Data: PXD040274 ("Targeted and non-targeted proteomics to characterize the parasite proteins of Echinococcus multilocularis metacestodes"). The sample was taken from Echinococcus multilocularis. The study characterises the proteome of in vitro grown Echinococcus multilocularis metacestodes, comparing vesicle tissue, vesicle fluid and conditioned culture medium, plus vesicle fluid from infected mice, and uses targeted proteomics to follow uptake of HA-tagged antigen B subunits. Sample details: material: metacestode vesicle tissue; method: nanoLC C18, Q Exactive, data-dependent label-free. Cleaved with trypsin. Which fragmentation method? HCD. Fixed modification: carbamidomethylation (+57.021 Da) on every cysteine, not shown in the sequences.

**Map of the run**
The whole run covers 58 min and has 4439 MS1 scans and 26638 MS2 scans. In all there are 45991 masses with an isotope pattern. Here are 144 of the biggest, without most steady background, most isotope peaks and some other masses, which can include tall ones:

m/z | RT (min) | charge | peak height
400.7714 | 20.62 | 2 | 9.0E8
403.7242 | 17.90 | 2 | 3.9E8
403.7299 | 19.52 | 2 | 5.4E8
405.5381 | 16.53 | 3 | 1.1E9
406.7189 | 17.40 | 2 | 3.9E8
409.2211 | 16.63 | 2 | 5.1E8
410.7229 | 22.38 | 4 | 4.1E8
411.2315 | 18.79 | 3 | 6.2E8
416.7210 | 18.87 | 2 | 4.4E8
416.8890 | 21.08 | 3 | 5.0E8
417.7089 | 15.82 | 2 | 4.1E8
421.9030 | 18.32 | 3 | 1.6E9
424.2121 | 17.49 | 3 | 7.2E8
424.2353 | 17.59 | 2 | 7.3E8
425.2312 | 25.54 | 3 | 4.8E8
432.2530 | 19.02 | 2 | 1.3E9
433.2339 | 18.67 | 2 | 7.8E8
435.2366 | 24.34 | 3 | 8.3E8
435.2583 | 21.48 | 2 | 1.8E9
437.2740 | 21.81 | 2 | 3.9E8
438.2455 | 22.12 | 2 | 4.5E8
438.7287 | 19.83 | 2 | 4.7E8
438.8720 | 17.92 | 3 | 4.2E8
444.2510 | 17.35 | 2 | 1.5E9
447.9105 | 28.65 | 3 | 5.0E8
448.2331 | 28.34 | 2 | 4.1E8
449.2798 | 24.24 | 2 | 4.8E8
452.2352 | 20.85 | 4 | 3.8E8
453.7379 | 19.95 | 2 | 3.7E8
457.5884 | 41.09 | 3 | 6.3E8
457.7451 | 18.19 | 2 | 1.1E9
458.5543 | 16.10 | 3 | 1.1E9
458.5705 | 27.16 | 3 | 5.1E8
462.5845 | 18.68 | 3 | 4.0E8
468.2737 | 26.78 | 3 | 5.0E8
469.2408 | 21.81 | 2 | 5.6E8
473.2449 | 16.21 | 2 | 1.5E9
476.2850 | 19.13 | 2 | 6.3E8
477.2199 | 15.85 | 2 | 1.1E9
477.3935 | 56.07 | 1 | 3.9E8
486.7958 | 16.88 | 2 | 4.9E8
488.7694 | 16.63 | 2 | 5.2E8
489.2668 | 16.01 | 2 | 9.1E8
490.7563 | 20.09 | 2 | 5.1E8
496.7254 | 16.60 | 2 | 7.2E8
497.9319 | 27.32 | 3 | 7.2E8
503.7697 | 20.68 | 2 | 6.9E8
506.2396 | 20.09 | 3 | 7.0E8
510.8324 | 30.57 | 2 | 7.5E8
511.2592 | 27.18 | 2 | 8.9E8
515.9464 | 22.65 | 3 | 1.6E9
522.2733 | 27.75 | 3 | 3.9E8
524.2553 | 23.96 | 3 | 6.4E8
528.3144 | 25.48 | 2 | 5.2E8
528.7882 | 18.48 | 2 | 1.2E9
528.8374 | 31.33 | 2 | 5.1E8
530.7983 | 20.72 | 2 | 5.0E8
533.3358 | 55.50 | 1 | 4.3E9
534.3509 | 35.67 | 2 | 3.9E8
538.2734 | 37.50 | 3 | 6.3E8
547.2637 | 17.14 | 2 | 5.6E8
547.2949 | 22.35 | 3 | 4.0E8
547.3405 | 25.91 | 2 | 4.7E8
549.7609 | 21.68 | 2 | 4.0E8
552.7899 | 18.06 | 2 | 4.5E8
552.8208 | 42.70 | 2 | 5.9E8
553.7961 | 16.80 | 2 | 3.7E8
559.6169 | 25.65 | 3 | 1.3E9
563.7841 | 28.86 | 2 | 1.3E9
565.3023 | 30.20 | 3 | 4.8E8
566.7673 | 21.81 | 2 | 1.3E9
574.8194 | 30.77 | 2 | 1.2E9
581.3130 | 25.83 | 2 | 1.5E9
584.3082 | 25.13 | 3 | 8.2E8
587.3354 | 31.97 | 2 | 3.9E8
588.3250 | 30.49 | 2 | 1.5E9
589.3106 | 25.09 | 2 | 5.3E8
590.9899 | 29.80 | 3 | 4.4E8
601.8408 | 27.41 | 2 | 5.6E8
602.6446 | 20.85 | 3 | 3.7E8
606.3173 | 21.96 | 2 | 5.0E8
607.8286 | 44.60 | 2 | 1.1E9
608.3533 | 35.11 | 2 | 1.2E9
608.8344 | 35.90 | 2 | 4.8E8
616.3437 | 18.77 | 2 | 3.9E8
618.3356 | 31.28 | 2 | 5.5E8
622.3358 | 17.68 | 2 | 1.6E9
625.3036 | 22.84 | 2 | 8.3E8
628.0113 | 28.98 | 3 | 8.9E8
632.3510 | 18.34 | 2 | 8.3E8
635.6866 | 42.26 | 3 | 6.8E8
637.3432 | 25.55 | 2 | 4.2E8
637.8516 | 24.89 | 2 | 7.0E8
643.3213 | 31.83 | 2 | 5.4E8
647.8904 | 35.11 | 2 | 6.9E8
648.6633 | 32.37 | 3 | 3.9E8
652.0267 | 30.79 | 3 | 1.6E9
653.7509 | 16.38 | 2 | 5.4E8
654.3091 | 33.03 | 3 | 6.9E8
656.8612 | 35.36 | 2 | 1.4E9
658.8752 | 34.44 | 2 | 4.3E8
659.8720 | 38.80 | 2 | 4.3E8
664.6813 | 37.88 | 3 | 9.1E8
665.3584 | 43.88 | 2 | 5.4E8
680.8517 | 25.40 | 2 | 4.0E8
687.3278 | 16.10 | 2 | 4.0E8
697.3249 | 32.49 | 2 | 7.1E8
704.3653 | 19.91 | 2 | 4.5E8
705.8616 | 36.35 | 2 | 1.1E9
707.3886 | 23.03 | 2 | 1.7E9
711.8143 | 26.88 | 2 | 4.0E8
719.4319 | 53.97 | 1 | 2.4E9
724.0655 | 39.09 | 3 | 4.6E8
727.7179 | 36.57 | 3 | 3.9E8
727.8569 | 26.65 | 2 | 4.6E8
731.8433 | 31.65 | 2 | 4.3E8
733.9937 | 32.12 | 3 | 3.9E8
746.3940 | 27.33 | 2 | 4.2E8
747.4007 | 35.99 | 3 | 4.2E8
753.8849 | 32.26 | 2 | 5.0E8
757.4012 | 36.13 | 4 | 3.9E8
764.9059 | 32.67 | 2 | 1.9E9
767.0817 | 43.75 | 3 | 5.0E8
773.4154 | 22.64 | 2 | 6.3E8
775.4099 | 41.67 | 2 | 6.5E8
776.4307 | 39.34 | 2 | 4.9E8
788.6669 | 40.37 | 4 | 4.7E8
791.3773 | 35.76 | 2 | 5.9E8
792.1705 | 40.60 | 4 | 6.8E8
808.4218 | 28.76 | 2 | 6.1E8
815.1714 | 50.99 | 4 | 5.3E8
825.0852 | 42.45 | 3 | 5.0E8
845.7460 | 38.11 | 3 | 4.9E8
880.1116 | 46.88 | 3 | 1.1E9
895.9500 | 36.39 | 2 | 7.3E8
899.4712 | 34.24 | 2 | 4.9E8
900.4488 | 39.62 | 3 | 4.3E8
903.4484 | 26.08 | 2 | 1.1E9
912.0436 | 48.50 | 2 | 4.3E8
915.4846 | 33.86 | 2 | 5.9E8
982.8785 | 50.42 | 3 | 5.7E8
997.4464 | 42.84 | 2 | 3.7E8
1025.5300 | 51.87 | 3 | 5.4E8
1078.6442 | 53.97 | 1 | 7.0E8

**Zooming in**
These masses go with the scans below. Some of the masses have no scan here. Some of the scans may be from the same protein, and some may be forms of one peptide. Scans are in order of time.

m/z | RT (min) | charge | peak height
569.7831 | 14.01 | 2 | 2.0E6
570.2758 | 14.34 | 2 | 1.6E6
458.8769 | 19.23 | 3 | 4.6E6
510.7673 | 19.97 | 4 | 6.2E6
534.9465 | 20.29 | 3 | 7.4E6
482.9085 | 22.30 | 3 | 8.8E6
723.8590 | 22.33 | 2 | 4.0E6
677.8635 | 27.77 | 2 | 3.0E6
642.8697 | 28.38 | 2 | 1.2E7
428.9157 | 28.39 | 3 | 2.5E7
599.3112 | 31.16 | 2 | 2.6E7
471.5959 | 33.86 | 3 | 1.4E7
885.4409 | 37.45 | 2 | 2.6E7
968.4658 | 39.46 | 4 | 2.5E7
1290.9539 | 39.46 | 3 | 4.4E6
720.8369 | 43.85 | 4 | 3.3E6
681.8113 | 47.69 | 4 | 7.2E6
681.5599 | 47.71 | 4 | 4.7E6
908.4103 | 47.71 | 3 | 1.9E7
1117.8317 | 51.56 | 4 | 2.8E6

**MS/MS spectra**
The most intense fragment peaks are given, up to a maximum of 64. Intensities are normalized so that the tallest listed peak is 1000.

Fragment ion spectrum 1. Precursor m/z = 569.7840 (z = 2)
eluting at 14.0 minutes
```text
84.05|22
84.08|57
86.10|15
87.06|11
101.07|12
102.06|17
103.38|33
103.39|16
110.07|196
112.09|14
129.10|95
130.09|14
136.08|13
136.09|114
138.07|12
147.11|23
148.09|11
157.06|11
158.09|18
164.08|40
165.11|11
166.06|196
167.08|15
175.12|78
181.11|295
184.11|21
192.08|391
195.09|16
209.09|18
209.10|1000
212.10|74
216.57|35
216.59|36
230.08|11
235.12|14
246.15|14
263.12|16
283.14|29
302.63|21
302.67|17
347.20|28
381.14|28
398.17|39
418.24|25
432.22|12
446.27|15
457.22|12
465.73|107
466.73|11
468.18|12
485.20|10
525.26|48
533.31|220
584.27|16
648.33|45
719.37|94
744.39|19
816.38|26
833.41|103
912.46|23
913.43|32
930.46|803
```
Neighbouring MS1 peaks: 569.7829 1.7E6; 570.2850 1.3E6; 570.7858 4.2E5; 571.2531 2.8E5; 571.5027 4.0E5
Fragment annotation:
175.12	y1
246.15	y2
347.20	y3
446.27	y4
533.31	y5
648.33	y6
719.37	y7
833.41	y8
930.46	y9
465.73	y9++
209.10	b2
158.09	y1-NH3
816.38	y8-NH3
912.46	y9-H2O
913.43	y9-NH3
457.22	y9-NH3++
525.26	y10-H2O++
181.11	a2
184.11	PN-CO internal
212.10	PN internal
235.12	HP internal
283.14	PNA internal
398.17	PNAD internal
485.20	PNADS internal
584.27	PNADSV internal
87.06	imm(N)
110.07	imm(H)
112.09	imm(R-NH3)
Proposed peptide: AHPNADSVTAR [0.99]
Protein: Arp2/3 complex 34 kDa subunit (EmuJ_000359700, A0A068Y321)

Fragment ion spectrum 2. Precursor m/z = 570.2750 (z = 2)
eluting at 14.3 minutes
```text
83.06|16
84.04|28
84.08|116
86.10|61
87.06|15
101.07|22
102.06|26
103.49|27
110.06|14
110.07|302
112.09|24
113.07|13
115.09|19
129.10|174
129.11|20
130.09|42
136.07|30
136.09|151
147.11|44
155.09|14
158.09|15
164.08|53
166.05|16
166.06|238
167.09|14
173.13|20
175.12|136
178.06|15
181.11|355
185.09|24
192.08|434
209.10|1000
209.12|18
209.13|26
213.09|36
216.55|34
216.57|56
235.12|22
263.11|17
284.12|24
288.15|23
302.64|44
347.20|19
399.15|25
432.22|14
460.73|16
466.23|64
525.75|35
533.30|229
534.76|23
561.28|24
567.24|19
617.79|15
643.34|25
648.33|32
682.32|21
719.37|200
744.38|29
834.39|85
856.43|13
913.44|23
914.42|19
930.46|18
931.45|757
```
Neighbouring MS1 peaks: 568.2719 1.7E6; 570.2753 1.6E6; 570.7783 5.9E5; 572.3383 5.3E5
Relative to scan 1, the neutral mass is about 0.98 Da heavier. The peaks in common include scan 1's b2, y1, y3, y5, y6 and y7. Moved by the same mass, divided by the ion's charge: that scan's y8 to 834.39, y9 to 931.45, y9++ to 466.23.
Fragment annotation:
175.12	y1
347.20	y3
533.30	y5
648.33	y6
719.37	y7
834.39	y8
931.45	y9
466.23	y9++
534.76	y10++
209.10	b2
158.09	y1-NH3
913.44	y9-H2O
914.42	y9-NH3
525.75	y10-H2O++
288.15	b3-H2O
181.11	a2
185.09	PN[Deamidated]-CO internal
213.09	PN[Deamidated] internal
235.12	HP internal
284.12	PN[Deamidated]A internal
399.15	PN[Deamidated]AD internal
110.07	imm(H)
112.09	imm(R-NH3)
129.11	imm(R)
Proposed peptide: AHPN[Deamidated]ADSVTAR [0.99]
Protein: Arp2/3 complex 34 kDa subunit (EmuJ_000359700, A0A068Y321)

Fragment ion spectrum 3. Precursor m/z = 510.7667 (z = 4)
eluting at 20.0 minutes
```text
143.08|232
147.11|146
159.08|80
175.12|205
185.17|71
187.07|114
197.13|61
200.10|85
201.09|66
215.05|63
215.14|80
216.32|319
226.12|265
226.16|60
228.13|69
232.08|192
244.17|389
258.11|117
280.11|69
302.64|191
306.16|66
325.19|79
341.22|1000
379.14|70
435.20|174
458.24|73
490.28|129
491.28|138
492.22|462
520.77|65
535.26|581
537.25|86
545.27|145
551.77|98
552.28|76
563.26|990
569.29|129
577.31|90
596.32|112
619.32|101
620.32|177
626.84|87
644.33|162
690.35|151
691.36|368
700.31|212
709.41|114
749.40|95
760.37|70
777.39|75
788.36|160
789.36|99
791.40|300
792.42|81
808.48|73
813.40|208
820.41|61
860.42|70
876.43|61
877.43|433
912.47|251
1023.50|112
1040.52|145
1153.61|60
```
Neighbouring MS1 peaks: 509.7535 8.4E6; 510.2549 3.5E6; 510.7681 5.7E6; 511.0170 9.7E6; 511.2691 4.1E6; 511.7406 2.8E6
Fragment annotation:
147.11	y1
244.17	y2
341.22	y3
749.40	y6
1040.52	y8
520.77	y8++
1153.61	y9
577.31	y9++
626.84	y10++
435.20	b3
492.22	b4
563.26	b5
788.36	b7
226.16	y2-H2O
1023.50	y8-NH3
535.26	a5
760.37	a7
226.12	GAP internal
325.19	PQV internal
537.25	QHRD internal
Proposed peptide: RYDGAPQVIYQHRDPPK [0.98]
Protein: Arp2/3 complex 34 kDa subunit (EmuJ_000359700, A0A068Y321)

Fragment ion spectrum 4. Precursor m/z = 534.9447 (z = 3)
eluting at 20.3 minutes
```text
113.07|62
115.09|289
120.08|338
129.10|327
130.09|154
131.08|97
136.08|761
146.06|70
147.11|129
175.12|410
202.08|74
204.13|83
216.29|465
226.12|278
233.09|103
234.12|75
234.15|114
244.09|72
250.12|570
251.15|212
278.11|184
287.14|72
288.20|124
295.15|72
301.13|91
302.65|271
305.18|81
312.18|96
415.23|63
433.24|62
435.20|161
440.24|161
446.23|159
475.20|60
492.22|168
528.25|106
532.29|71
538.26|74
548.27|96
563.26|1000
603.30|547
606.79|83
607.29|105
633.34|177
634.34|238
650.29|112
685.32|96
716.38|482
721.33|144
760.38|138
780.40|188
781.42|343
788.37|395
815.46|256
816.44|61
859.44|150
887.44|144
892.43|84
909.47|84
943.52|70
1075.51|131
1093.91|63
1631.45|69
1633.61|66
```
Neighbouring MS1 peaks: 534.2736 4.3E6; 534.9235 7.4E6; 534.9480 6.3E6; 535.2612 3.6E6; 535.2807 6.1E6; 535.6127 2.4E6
Against scan 3, this peptide measures about 437.23 Da lighter. The peaks in common include scan 3's b3, b4, b5 and b7. Moved by the same mass: scan 3's y6 to 312.18 (y2 here), y8 to 603.30 (y4 here), y9 to 716.38 (y5 here).
Fragment annotation:
175.12	y1
312.18	y2
440.24	y3
603.30	y4
716.38	y5
815.46	y6
943.52	y7
435.20	b3
492.22	b4
563.26	b5
788.37	b7
887.44	b8
295.15	y2-NH3
760.38	a7
859.44	a8
226.12	GAP internal
244.09	DGA internal
136.08	imm(Y)
Proposed peptide: RYDGAPQVIYQHR [0.99]
Protein: Arp2/3 complex 34 kDa subunit (EmuJ_000359700, A0A068Y321)

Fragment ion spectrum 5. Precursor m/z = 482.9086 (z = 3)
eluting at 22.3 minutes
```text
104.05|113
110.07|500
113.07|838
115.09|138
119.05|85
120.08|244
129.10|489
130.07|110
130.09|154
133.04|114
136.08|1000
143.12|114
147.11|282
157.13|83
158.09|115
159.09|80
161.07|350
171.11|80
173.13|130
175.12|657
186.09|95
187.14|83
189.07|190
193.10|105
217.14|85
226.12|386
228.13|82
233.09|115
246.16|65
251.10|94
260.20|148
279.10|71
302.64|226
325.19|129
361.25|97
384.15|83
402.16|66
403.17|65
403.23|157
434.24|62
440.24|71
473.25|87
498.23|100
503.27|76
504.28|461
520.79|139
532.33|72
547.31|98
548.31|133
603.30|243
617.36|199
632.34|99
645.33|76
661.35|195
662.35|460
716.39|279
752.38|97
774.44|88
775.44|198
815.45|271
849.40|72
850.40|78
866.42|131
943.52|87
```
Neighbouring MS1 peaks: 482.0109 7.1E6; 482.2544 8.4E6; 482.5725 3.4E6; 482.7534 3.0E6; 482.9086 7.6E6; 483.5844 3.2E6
Compared with scan 4, the neutral mass is about 156.11 Da lighter. Shared peaks include that scan's y1, y3, y4, y5, y6 and y7. Moved by the same mass: scan 4's b3 to 279.10 (b2 here).
Fragment annotation:
175.12	y1
440.24	y3
603.30	y4
716.39	y5
815.45	y6
943.52	y7
520.79	y8++
279.10	b2
158.09	y1-NH3
251.10	a2
226.12	GAP internal
325.19	PQV internal
110.07	imm(H)
136.08	imm(Y)
Proposed peptide: YDGAPQVIYQHR [0.99]
Protein: Arp2/3 complex 34 kDa subunit (EmuJ_000359700, A0A068Y321)

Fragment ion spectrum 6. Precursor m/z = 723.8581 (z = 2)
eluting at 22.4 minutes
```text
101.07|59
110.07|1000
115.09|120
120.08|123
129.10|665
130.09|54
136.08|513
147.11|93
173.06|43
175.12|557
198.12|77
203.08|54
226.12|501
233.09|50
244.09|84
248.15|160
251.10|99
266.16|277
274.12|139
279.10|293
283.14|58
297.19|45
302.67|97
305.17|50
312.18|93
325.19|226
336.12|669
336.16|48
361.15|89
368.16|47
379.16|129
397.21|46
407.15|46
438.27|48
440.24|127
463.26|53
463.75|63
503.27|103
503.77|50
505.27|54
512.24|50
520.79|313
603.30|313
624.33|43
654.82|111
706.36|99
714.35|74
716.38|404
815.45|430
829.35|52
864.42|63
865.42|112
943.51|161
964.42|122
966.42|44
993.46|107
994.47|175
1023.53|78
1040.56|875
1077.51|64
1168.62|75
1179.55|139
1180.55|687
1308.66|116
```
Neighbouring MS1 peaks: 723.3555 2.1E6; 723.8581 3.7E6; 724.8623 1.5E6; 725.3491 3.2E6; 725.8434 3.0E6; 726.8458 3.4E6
The same neutral mass as scan 5, in a different charge state and at about the same time. The peaks in common include scan 5's b2, y1, y3, y4, y5, y6, y7 and y8++.
Fragment annotation:
175.12	y1
312.18	y2
440.24	y3
603.30	y4
716.38	y5
815.45	y6
943.51	y7
1040.56	y8
520.79	y8++
1168.62	y10
279.10	b2
336.12	b3
407.15	b4
463.75	y7-NH3++
1023.53	y8-NH3
251.10	a2
379.16	a4
173.06	DG internal
198.12	PQ-CO internal
226.12	PQ internal
244.09	DGA internal
325.19	PQV internal
438.27	PQVI internal
101.07	imm(Q)
110.07	imm(H)
136.08	imm(Y)
Proposed peptide: YDGAPQVIYQHR [0.99]
Protein: Arp2/3 complex 34 kDa subunit (EmuJ_000359700, A0A068Y321)

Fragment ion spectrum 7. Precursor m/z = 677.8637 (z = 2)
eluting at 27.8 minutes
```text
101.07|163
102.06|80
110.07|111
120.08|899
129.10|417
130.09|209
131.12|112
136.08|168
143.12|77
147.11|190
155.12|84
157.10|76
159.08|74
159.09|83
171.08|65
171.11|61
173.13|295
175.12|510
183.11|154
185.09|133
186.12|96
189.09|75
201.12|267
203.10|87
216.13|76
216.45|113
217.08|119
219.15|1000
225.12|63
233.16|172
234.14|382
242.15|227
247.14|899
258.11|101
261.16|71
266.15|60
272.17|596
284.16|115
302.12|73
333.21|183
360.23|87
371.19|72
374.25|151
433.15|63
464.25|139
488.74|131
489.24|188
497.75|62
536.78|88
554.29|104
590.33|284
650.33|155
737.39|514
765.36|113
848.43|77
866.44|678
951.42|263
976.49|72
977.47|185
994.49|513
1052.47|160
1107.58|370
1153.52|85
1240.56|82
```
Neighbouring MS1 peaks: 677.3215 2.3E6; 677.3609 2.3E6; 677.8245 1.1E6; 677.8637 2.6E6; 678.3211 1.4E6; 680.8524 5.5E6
Fragment annotation:
175.12	y1
374.25	y3
590.33	y5
737.39	y6
866.44	y7
994.49	y8
497.75	y8++
1107.58	y9
554.29	y9++
247.14	b2
360.23	b3
848.43	y7-H2O
976.49	y8-H2O
977.47	y8-NH3
488.74	y8-H2O++
489.24	y8-NH3++
219.15	a2
189.09	SE-CO internal
217.08	SE internal
233.16	FL-CO internal
242.15	LQ internal
258.11	QE internal
261.16	FL internal
371.19	LQE internal
101.07	imm(Q)
102.06	imm(E)
120.08	imm(F)
Proposed peptide: VFLQEFSEAKR picked at isotope +1 [0.99]
Protein: Arp2/3 complex 34 kDa subunit (EmuJ_000359700, A0A068Y321)

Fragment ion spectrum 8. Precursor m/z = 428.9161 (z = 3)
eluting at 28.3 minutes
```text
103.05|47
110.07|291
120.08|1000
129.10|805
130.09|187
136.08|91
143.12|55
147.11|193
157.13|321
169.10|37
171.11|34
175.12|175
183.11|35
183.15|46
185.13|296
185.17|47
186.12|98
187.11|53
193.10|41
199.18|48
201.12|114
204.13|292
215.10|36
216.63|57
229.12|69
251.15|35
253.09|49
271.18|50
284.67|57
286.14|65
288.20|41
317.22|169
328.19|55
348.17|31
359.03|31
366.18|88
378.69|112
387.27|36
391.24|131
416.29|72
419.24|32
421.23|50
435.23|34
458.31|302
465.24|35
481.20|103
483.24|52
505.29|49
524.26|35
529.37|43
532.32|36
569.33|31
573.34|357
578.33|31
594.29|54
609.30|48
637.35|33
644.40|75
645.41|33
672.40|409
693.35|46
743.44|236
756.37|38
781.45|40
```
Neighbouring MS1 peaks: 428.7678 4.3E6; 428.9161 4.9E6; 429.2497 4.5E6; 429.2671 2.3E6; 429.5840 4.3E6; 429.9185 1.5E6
Fragment annotation:
147.11	y1
204.13	y2
317.22	y3
416.29	y4
529.37	y5
644.40	y6
781.45	y7
391.24	y7++
505.29	y9++
569.33	y10++
756.37	b6
378.69	b6++
435.23	b7++
129.10	y1-H2O
130.09	y1-NH3
186.12	y2-H2O
187.11	y2-NH3
328.19	DIV internal
366.18	DLH internal
465.24	HDIV internal
481.20	DLHD internal
110.07	imm(H)
120.08	imm(F)
Proposed peptide: FKDLHDIVLGK [0.99]
Protein: Arp2/3 complex 34 kDa subunit (EmuJ_000359700, A0A068Y321)
Probably mixed in: LAVDAVLR/2 at m/z 428.77, with y1 175.12, b2 185.13, y2 288.20, y3 387.27, y4 458.31, y5 573.34, y6 672.40, y7 743.44

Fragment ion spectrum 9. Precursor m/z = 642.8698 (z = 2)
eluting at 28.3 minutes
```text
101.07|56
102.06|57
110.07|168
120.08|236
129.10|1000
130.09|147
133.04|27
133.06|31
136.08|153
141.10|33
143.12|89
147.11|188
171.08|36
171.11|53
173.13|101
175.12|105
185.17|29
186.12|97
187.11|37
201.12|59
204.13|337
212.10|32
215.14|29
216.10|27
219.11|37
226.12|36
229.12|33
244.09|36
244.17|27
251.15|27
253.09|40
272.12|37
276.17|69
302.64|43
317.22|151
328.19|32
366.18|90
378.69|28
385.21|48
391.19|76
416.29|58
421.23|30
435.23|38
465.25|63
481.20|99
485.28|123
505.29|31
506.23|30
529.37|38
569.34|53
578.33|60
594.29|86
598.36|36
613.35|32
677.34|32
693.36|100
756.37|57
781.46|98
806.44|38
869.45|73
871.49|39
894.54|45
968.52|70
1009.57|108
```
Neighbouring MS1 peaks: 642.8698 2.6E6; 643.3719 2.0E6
The same neutral mass as scan 8, in a different charge state and at about the same time. Shared peaks include scan 8's y1, y2, y3, y4, y5, y7, y9++ and y10++.
Fragment annotation:
147.11	y1
204.13	y2
317.22	y3
416.29	y4
529.37	y5
781.46	y7
894.54	y8
1009.57	y9
505.29	y9++
569.34	y10++
276.17	b2
756.37	b6
378.69	b6++
869.45	b7
435.23	b7++
968.52	b8
129.10	y1-H2O
130.09	y1-NH3
186.12	y2-H2O
187.11	y2-NH3
328.19	DIV internal
366.18	DLH internal
465.25	HDIV internal
481.20	DLHD internal
110.07	imm(H)
120.08	imm(F)
Proposed peptide: FKDLHDIVLGK [0.99]
Protein: Arp2/3 complex 34 kDa subunit (EmuJ_000359700, A0A068Y321)

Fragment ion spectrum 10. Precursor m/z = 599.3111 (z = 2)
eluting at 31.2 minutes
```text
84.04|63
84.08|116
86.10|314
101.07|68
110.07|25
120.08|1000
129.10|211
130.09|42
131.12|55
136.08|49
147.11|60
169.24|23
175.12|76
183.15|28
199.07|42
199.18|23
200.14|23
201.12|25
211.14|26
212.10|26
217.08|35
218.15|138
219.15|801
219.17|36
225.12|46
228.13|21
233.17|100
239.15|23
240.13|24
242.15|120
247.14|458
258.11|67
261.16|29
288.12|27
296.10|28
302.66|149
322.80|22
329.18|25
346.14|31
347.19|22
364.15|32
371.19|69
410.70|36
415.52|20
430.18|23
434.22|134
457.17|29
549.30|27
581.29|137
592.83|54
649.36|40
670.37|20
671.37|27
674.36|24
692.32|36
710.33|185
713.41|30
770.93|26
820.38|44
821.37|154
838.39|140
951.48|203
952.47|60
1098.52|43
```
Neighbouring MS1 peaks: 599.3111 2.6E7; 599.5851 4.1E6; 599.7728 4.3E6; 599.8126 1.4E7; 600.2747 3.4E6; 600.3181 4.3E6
Fragment annotation:
147.11	y1
218.15	y2
347.19	y3
434.22	y4
581.29	y5
710.33	y6
838.39	y7
951.48	y8
247.14	b2
129.10	y1-H2O
130.09	y1-NH3
200.14	y2-H2O
201.12	y2-NH3
329.18	y3-H2O
692.32	y6-H2O
820.38	y7-H2O
821.37	y7-NH3
410.70	y7-H2O++
219.15	a2
199.07	SE-H2O internal
217.08	SE internal
233.17	FL-CO internal
242.15	LQ internal
258.11	QE internal
261.16	FL internal
288.12	SEA internal
346.14	EFS-H2O internal
364.15	EFS internal
371.19	LQE internal
84.04	imm(E-H2O)
84.08	imm(K-NH3)
86.10	imm(L/I)
101.07	imm(Q)
120.08	imm(F)
Proposed peptide: VFLQEFSEAK [0.99]
Protein: Arp2/3 complex 34 kDa subunit (EmuJ_000359700, A0A068Y321)

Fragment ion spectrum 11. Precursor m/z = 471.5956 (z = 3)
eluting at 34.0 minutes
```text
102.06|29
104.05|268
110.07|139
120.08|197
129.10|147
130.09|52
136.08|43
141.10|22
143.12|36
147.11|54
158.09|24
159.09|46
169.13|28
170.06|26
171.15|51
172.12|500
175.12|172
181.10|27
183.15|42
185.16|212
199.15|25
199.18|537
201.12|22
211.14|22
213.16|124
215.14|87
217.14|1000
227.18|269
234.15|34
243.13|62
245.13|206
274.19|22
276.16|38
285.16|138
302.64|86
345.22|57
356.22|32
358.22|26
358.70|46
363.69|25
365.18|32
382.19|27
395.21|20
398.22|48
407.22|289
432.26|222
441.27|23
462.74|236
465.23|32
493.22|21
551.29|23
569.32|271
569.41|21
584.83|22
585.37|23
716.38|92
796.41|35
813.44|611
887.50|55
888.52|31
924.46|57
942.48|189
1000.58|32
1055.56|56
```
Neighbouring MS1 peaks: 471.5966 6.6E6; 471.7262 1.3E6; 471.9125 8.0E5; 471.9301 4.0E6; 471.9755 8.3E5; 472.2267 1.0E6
Fragment annotation:
175.12	y1
274.19	y2
345.22	y3
432.26	y4
569.32	y5
285.16	y5++
716.38	y6
358.70	y6++
813.44	y7
407.22	y7++
942.48	y8
1055.56	y9
584.83	y10++
245.13	b2
358.22	b3
158.09	y1-NH3
276.16	y5-H2O++
796.41	y7-NH3
398.22	y7-H2O++
462.74	y8-H2O++
217.14	a2
199.18	IL-CO internal
215.14	IE-CO internal
227.18	IL internal
243.13	IE internal
356.22	LIE internal
382.19	PFH internal
395.21	HSAV internal
102.06	imm(E)
104.05	imm(M)
110.07	imm(H)
120.08	imm(F)
Proposed peptide: MILIEPFHSAVR [0.99]
Protein: Arp2/3 complex 34 kDa subunit (EmuJ_000359700, A0A068Y321)

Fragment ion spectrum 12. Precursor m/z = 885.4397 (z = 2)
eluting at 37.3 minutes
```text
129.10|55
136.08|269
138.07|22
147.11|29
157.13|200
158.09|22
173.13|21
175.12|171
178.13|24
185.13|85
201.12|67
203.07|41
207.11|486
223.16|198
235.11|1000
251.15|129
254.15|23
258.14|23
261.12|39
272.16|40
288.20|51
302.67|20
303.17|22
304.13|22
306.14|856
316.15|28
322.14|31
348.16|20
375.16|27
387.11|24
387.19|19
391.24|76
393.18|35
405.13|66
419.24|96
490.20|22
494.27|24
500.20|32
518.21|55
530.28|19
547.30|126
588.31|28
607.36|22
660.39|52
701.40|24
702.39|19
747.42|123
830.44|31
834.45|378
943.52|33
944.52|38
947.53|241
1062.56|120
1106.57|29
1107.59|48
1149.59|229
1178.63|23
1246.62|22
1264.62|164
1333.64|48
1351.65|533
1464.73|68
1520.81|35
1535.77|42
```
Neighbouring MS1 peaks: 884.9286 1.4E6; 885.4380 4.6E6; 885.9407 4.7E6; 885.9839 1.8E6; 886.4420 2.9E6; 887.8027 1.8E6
Fragment annotation:
175.12	y1
288.20	y2
547.30	y4
660.39	y5
747.42	y6
834.45	y7
947.53	y8
1062.56	y9
1149.59	y10
1264.62	y11
1464.73	y13
1535.77	y14
235.11	b2
306.14	b3
158.09	y1-NH3
530.28	y4-NH3
207.11	a2
157.13	AI-CO internal
173.13	IS-CO internal
185.13	AI internal
201.12	IS internal
203.07	SD internal
254.15	AIS-H2O internal
272.16	AIS internal
316.15	ISD internal
387.19	AISD internal
405.13	SDSD internal
136.08	imm(Y)
Proposed peptide: AYAISDSDISSIQMLR [0.99]
Protein: Arp2/3 complex 34 kDa subunit (EmuJ_000359700, A0A068Y321)

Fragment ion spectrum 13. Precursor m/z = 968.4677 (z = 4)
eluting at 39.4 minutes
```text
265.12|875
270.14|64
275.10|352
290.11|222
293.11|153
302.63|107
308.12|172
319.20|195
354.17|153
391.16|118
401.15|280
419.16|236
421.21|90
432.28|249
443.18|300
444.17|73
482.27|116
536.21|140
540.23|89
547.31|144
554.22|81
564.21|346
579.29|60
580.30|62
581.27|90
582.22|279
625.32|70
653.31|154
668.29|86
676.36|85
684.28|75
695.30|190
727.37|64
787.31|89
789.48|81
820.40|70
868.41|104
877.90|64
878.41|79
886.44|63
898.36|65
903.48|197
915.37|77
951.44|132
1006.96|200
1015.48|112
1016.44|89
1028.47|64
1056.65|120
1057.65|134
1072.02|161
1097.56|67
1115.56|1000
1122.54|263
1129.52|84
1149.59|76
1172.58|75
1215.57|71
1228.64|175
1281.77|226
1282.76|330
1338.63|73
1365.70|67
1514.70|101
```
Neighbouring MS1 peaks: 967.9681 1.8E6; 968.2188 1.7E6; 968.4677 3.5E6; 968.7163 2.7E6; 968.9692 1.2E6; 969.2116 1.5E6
Fragment annotation:
319.20	y3
432.28	y4
547.31	y5
676.36	y6
903.48	y8
1115.56	y10
1228.64	y11
1365.70	y12
820.40	y14++
877.90	y15++
951.44	y16++
1015.48	y17++
1072.02	y18++
1122.54	y19++
1215.57	y21++
1514.70	y28++
293.11	b2
421.21	b7++
1338.63	b13
886.44	y8-NH3
1097.56	y10-H2O
1006.96	y17-NH3++
275.10	b2-H2O
419.16	b4-H2O
582.22	b5-H2O
695.30	b6-H2O
265.12	a2
290.11	YGS-H2O internal
308.12	YGS internal
354.17	PGAQ internal
391.16	QFD internal
878.41	y15++ isotope
Proposed peptide: EYGSYLKPGAQSGTSVTLQFDCNHLPDNLEDLATK picked at isotope +2 [0.99]
Protein: Arp2/3 complex 34 kDa subunit (EmuJ_000359700, A0A068Y321)

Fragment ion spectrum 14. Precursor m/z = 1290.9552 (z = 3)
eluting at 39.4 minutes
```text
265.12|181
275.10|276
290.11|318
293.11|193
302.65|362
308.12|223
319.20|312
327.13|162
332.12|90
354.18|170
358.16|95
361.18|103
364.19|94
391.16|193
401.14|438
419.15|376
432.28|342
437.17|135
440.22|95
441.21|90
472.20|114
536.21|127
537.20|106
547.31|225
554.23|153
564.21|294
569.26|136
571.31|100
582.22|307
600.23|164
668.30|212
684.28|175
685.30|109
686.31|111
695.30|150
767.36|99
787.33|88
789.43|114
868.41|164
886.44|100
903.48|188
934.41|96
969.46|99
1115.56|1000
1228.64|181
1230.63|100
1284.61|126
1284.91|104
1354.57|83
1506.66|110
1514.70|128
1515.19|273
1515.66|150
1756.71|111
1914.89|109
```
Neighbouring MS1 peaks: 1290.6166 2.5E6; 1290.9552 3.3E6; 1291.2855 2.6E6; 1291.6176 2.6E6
Fragment annotation:
319.20	y3
432.28	y4
547.31	y5
789.43	y7
903.48	y8
1115.56	y10
1228.64	y11
1514.70	y28++
293.11	b2
437.17	b4
600.23	b5
886.44	y8-NH3
275.10	b2-H2O
332.12	b3-H2O
419.15	b4-H2O
582.22	b5-H2O
695.30	b6-H2O
265.12	a2
1284.61	precursor-NH3+++
290.11	YGS-H2O internal
308.12	YGS internal
327.13	PDN internal
354.18	PGAQ internal
391.16	QFD internal
569.26	PDNLE internal
684.28	PDNLED internal
1515.19	y28++ isotope
Proposed peptide: EYGSYLKPGAQSGTSVTLQFDCNHLPDNLEDLATK picked at isotope +2 [0.85]
Protein: Arp2/3 complex 34 kDa subunit (EmuJ_000359700, A0A068Y321)

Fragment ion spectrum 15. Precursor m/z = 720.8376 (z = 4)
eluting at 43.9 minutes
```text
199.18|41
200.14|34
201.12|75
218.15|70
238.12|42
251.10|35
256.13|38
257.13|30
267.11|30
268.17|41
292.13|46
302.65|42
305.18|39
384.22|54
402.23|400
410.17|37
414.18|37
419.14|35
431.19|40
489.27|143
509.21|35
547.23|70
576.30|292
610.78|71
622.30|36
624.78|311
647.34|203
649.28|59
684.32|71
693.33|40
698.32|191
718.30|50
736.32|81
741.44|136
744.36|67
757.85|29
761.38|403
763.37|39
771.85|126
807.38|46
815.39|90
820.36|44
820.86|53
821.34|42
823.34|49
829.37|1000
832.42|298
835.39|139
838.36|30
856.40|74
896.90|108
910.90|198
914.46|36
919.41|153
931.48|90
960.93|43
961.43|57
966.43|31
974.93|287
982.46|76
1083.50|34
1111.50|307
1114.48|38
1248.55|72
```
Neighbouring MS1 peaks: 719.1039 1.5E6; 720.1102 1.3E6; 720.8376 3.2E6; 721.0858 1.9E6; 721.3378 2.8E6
Fragment annotation:
218.15	y2
305.18	y3
402.23	y4
489.27	y5
576.30	y6
647.34	y7
761.38	y8
832.42	y9
931.48	y10
744.36	y20+++
431.19	b3
649.28	b5
736.32	b6
835.39	b7
982.46	b8
1111.50	b9
1248.55	b10
624.78	b10++
698.32	b11++
771.85	b12++
829.37	b13++
910.90	b14++
974.93	b15++
200.14	y2-H2O
201.12	y2-NH3
384.22	y4-H2O
815.39	y9-NH3
914.46	y10-NH3
807.38	y15-H2O++
820.36	b13-H2O++
820.86	b13-NH3++
238.12	PSA-H2O internal
256.13	PSA internal
257.13	ANA internal
267.11	EH internal
292.13	YQ internal
410.17	FFD internal
414.18	FEH internal
547.23	HFFD internal
Proposed peptide: RNCFASVFEHFFDYQVANASSPSAK picked at isotope +1 [0.99]
Protein: Arp2/3 complex 34 kDa subunit (EmuJ_000359700, A0A068Y321)

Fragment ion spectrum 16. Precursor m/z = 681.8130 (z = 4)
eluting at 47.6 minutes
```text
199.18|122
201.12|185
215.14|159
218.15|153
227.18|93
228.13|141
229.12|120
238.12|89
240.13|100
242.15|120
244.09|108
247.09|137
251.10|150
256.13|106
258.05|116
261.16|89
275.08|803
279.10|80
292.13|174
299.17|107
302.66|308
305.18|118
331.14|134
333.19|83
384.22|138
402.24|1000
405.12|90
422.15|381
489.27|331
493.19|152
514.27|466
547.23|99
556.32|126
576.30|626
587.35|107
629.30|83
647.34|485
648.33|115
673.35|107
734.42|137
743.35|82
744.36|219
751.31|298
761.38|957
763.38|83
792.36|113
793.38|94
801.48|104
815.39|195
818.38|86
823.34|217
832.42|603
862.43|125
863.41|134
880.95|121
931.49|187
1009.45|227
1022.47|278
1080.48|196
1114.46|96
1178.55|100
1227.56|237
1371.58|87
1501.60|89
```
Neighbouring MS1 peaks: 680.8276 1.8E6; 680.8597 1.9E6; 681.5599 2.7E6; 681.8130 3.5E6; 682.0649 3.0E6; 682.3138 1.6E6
Fragment annotation:
218.15	y2
305.18	y3
402.24	y4
489.27	y5
576.30	y6
647.34	y7
761.38	y8
832.42	y9
931.49	y10
744.36	y20+++
275.08	b2
422.15	b3
493.19	b4
1501.60	b12
751.31	b12++
201.12	y2-NH3
384.22	y4-H2O
815.39	y9-NH3
258.05	b2-NH3
405.12	b3-NH3
247.09	a2
228.13	QV internal
238.12	PSA-H2O internal
251.10	DY-CO internal
256.13	PSA internal
279.10	DY internal
292.13	YQ internal
299.17	QVA internal
547.23	HFFD internal
Proposed peptide: NCFASVFEHFFDYQVANASSPSAK picked at isotope +1 [0.98]
Protein: Arp2/3 complex 34 kDa subunit (EmuJ_000359700, A0A068Y321)

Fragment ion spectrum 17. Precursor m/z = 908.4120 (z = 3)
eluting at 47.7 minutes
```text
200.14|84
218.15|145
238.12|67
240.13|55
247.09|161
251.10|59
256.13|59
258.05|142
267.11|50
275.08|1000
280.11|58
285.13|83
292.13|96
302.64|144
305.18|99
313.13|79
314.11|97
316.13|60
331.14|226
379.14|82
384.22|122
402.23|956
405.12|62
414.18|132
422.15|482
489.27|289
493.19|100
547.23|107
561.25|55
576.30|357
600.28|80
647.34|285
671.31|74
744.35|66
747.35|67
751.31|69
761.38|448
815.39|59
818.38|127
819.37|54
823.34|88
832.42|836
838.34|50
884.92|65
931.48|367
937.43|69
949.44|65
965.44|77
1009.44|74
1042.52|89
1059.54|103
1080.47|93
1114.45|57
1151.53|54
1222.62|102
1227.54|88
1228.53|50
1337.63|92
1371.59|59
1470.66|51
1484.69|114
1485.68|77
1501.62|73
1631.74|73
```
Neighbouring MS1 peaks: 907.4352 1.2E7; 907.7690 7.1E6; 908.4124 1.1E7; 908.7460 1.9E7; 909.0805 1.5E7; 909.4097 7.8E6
Fragment annotation:
218.15	y2
305.18	y3
402.23	y4
489.27	y5
576.30	y6
647.34	y7
761.38	y8
832.42	y9
931.48	y10
1059.54	y11
1222.62	y12
1337.63	y13
1484.69	y14
1631.74	y15
884.92	y16++
949.44	y17++
1151.53	y21++
275.08	b2
422.15	b3
493.19	b4
1501.62	b12
751.31	b12++
200.14	y2-H2O
384.22	y4-H2O
744.35	y8-NH3
815.39	y9-NH3
1042.52	y11-NH3
258.05	b2-NH3
405.12	b3-NH3
247.09	a2
238.12	PSA-H2O internal
256.13	PSA internal
267.11	EH internal
285.13	HF internal
292.13	YQ internal
379.14	CFA internal
414.18	FEH internal
547.23	HFFD internal
561.25	FEHF internal
Proposed peptide: NCFASVFEHFFDYQVANASSPSAK [0.99]
Protein: Arp2/3 complex 34 kDa subunit (EmuJ_000359700, A0A068Y321)

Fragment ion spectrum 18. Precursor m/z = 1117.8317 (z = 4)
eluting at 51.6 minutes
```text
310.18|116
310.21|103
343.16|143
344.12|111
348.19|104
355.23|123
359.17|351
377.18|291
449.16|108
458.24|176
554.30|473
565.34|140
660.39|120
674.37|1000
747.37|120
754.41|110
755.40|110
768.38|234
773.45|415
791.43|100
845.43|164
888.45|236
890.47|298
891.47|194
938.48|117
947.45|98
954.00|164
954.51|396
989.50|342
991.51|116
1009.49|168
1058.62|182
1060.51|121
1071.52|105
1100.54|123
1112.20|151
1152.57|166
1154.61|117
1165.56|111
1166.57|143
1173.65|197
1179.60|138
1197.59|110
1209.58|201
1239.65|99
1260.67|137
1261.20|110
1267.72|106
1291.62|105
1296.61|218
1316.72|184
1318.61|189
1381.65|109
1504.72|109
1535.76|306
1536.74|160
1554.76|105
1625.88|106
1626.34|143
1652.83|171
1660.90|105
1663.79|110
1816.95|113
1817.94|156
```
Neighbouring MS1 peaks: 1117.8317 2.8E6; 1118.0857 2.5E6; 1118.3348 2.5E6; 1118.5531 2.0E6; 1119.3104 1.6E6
Fragment annotation:
310.18	y2
554.30	y4
754.41	y6
954.51	y8
1267.72	y11
1816.95	y16
1316.72	y23++
1625.88	y29++
377.18	b3
359.17	b3-H2O
458.24	b4-H2O
1535.76	b28-NH3++
343.16	DIN internal
344.12	NDN internal
348.19	LYA internal
449.16	ADFD internal
1817.94	y16 isotope
Proposed peptide: FQTVADINDNVADFDGILYAIVQKPDSHILTVSISLPFYK picked at isotope +1 [0.20]; FQTVADIN[Deamidated]DNVADFDGILYAIVQKPDSHILTVSISLPFYK [0.15]; FQTVADINDN[Deamidated]VADFDGILYAIVQKPDSHILTVSISLPFYK [0.15]; FQTVADINDNVADFDGILYAIVQ[Deamidated]KPDSHILTVSISLPFYK [0.05]
A deamidated peptide is hard to tell from a heavier isotope of the unmodified one.
Protein: Arp2/3 complex 34 kDa subunit (EmuJ_000359700, A0A068Y321), if the peptide is right

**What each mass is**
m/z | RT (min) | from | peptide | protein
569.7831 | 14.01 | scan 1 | AHPNADSVTAR | Arp2/3 complex 34 kDa subunit (A0A068Y321)
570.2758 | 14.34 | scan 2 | AHPN[Deamidated]ADSVTAR | Arp2/3 complex 34 kDa subunit (A0A068Y321)
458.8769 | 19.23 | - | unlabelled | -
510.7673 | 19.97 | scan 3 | RYDGAPQVIYQHRDPPK | Arp2/3 complex 34 kDa subunit (A0A068Y321)
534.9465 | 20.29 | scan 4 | RYDGAPQVIYQHR | Arp2/3 complex 34 kDa subunit (A0A068Y321)
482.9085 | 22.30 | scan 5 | YDGAPQVIYQHR | Arp2/3 complex 34 kDa subunit (A0A068Y321)
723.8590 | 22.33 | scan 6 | YDGAPQVIYQHR | Arp2/3 complex 34 kDa subunit (A0A068Y321)
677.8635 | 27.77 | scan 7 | VFLQEFSEAKR picked at isotope +1 | Arp2/3 complex 34 kDa subunit (A0A068Y321)
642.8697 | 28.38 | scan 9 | FKDLHDIVLGK | Arp2/3 complex 34 kDa subunit (A0A068Y321)
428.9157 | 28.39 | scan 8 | FKDLHDIVLGK | Arp2/3 complex 34 kDa subunit (A0A068Y321)
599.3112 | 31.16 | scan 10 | VFLQEFSEAK | Arp2/3 complex 34 kDa subunit (A0A068Y321)
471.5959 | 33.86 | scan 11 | MILIEPFHSAVR | Arp2/3 complex 34 kDa subunit (A0A068Y321)
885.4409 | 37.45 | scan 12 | AYAISDSDISSIQMLR | Arp2/3 complex 34 kDa subunit (A0A068Y321)
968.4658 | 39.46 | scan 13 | EYGSYLKPGAQSGTSVTLQFDCNHLPDNLEDLATK picked at isotope +2 | Arp2/3 complex 34 kDa subunit (A0A068Y321)
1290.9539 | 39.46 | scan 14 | EYGSYLKPGAQSGTSVTLQFDCNHLPDNLEDLATK picked at isotope +2 | Arp2/3 complex 34 kDa subunit (A0A068Y321)
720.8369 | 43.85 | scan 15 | RNCFASVFEHFFDYQVANASSPSAK picked at isotope +1 | Arp2/3 complex 34 kDa subunit (A0A068Y321)
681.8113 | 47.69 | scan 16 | NCFASVFEHFFDYQVANASSPSAK picked at isotope +1 | Arp2/3 complex 34 kDa subunit (A0A068Y321)
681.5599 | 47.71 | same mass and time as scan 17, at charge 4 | NCFASVFEHFFDYQVANASSPSAK | Arp2/3 complex 34 kDa subunit (A0A068Y321)
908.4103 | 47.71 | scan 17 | NCFASVFEHFFDYQVANASSPSAK | Arp2/3 complex 34 kDa subunit (A0A068Y321)
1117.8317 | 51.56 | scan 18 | FQTVADINDNVADFDGILYAIVQKPDSHILTVSISLPFYK picked at isotope +1 (only a guess) | Arp2/3 complex 34 kDa subunit (A0A068Y321), if the peptide is right

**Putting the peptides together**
- Scans 1, 2, 3, 4, 5, 6, 7, 8, 9, 10, 11, 12, 13, 14, 15, 16 and 17: 12 peptides of Arp2/3 complex 34 kDa subunit (EmuJ_000359700, A0A068Y321). These scans cover residues 1-12, 85-119, 125-149, 180-218 and 291-317 of its 328 residues. Scan 18 may belong here too.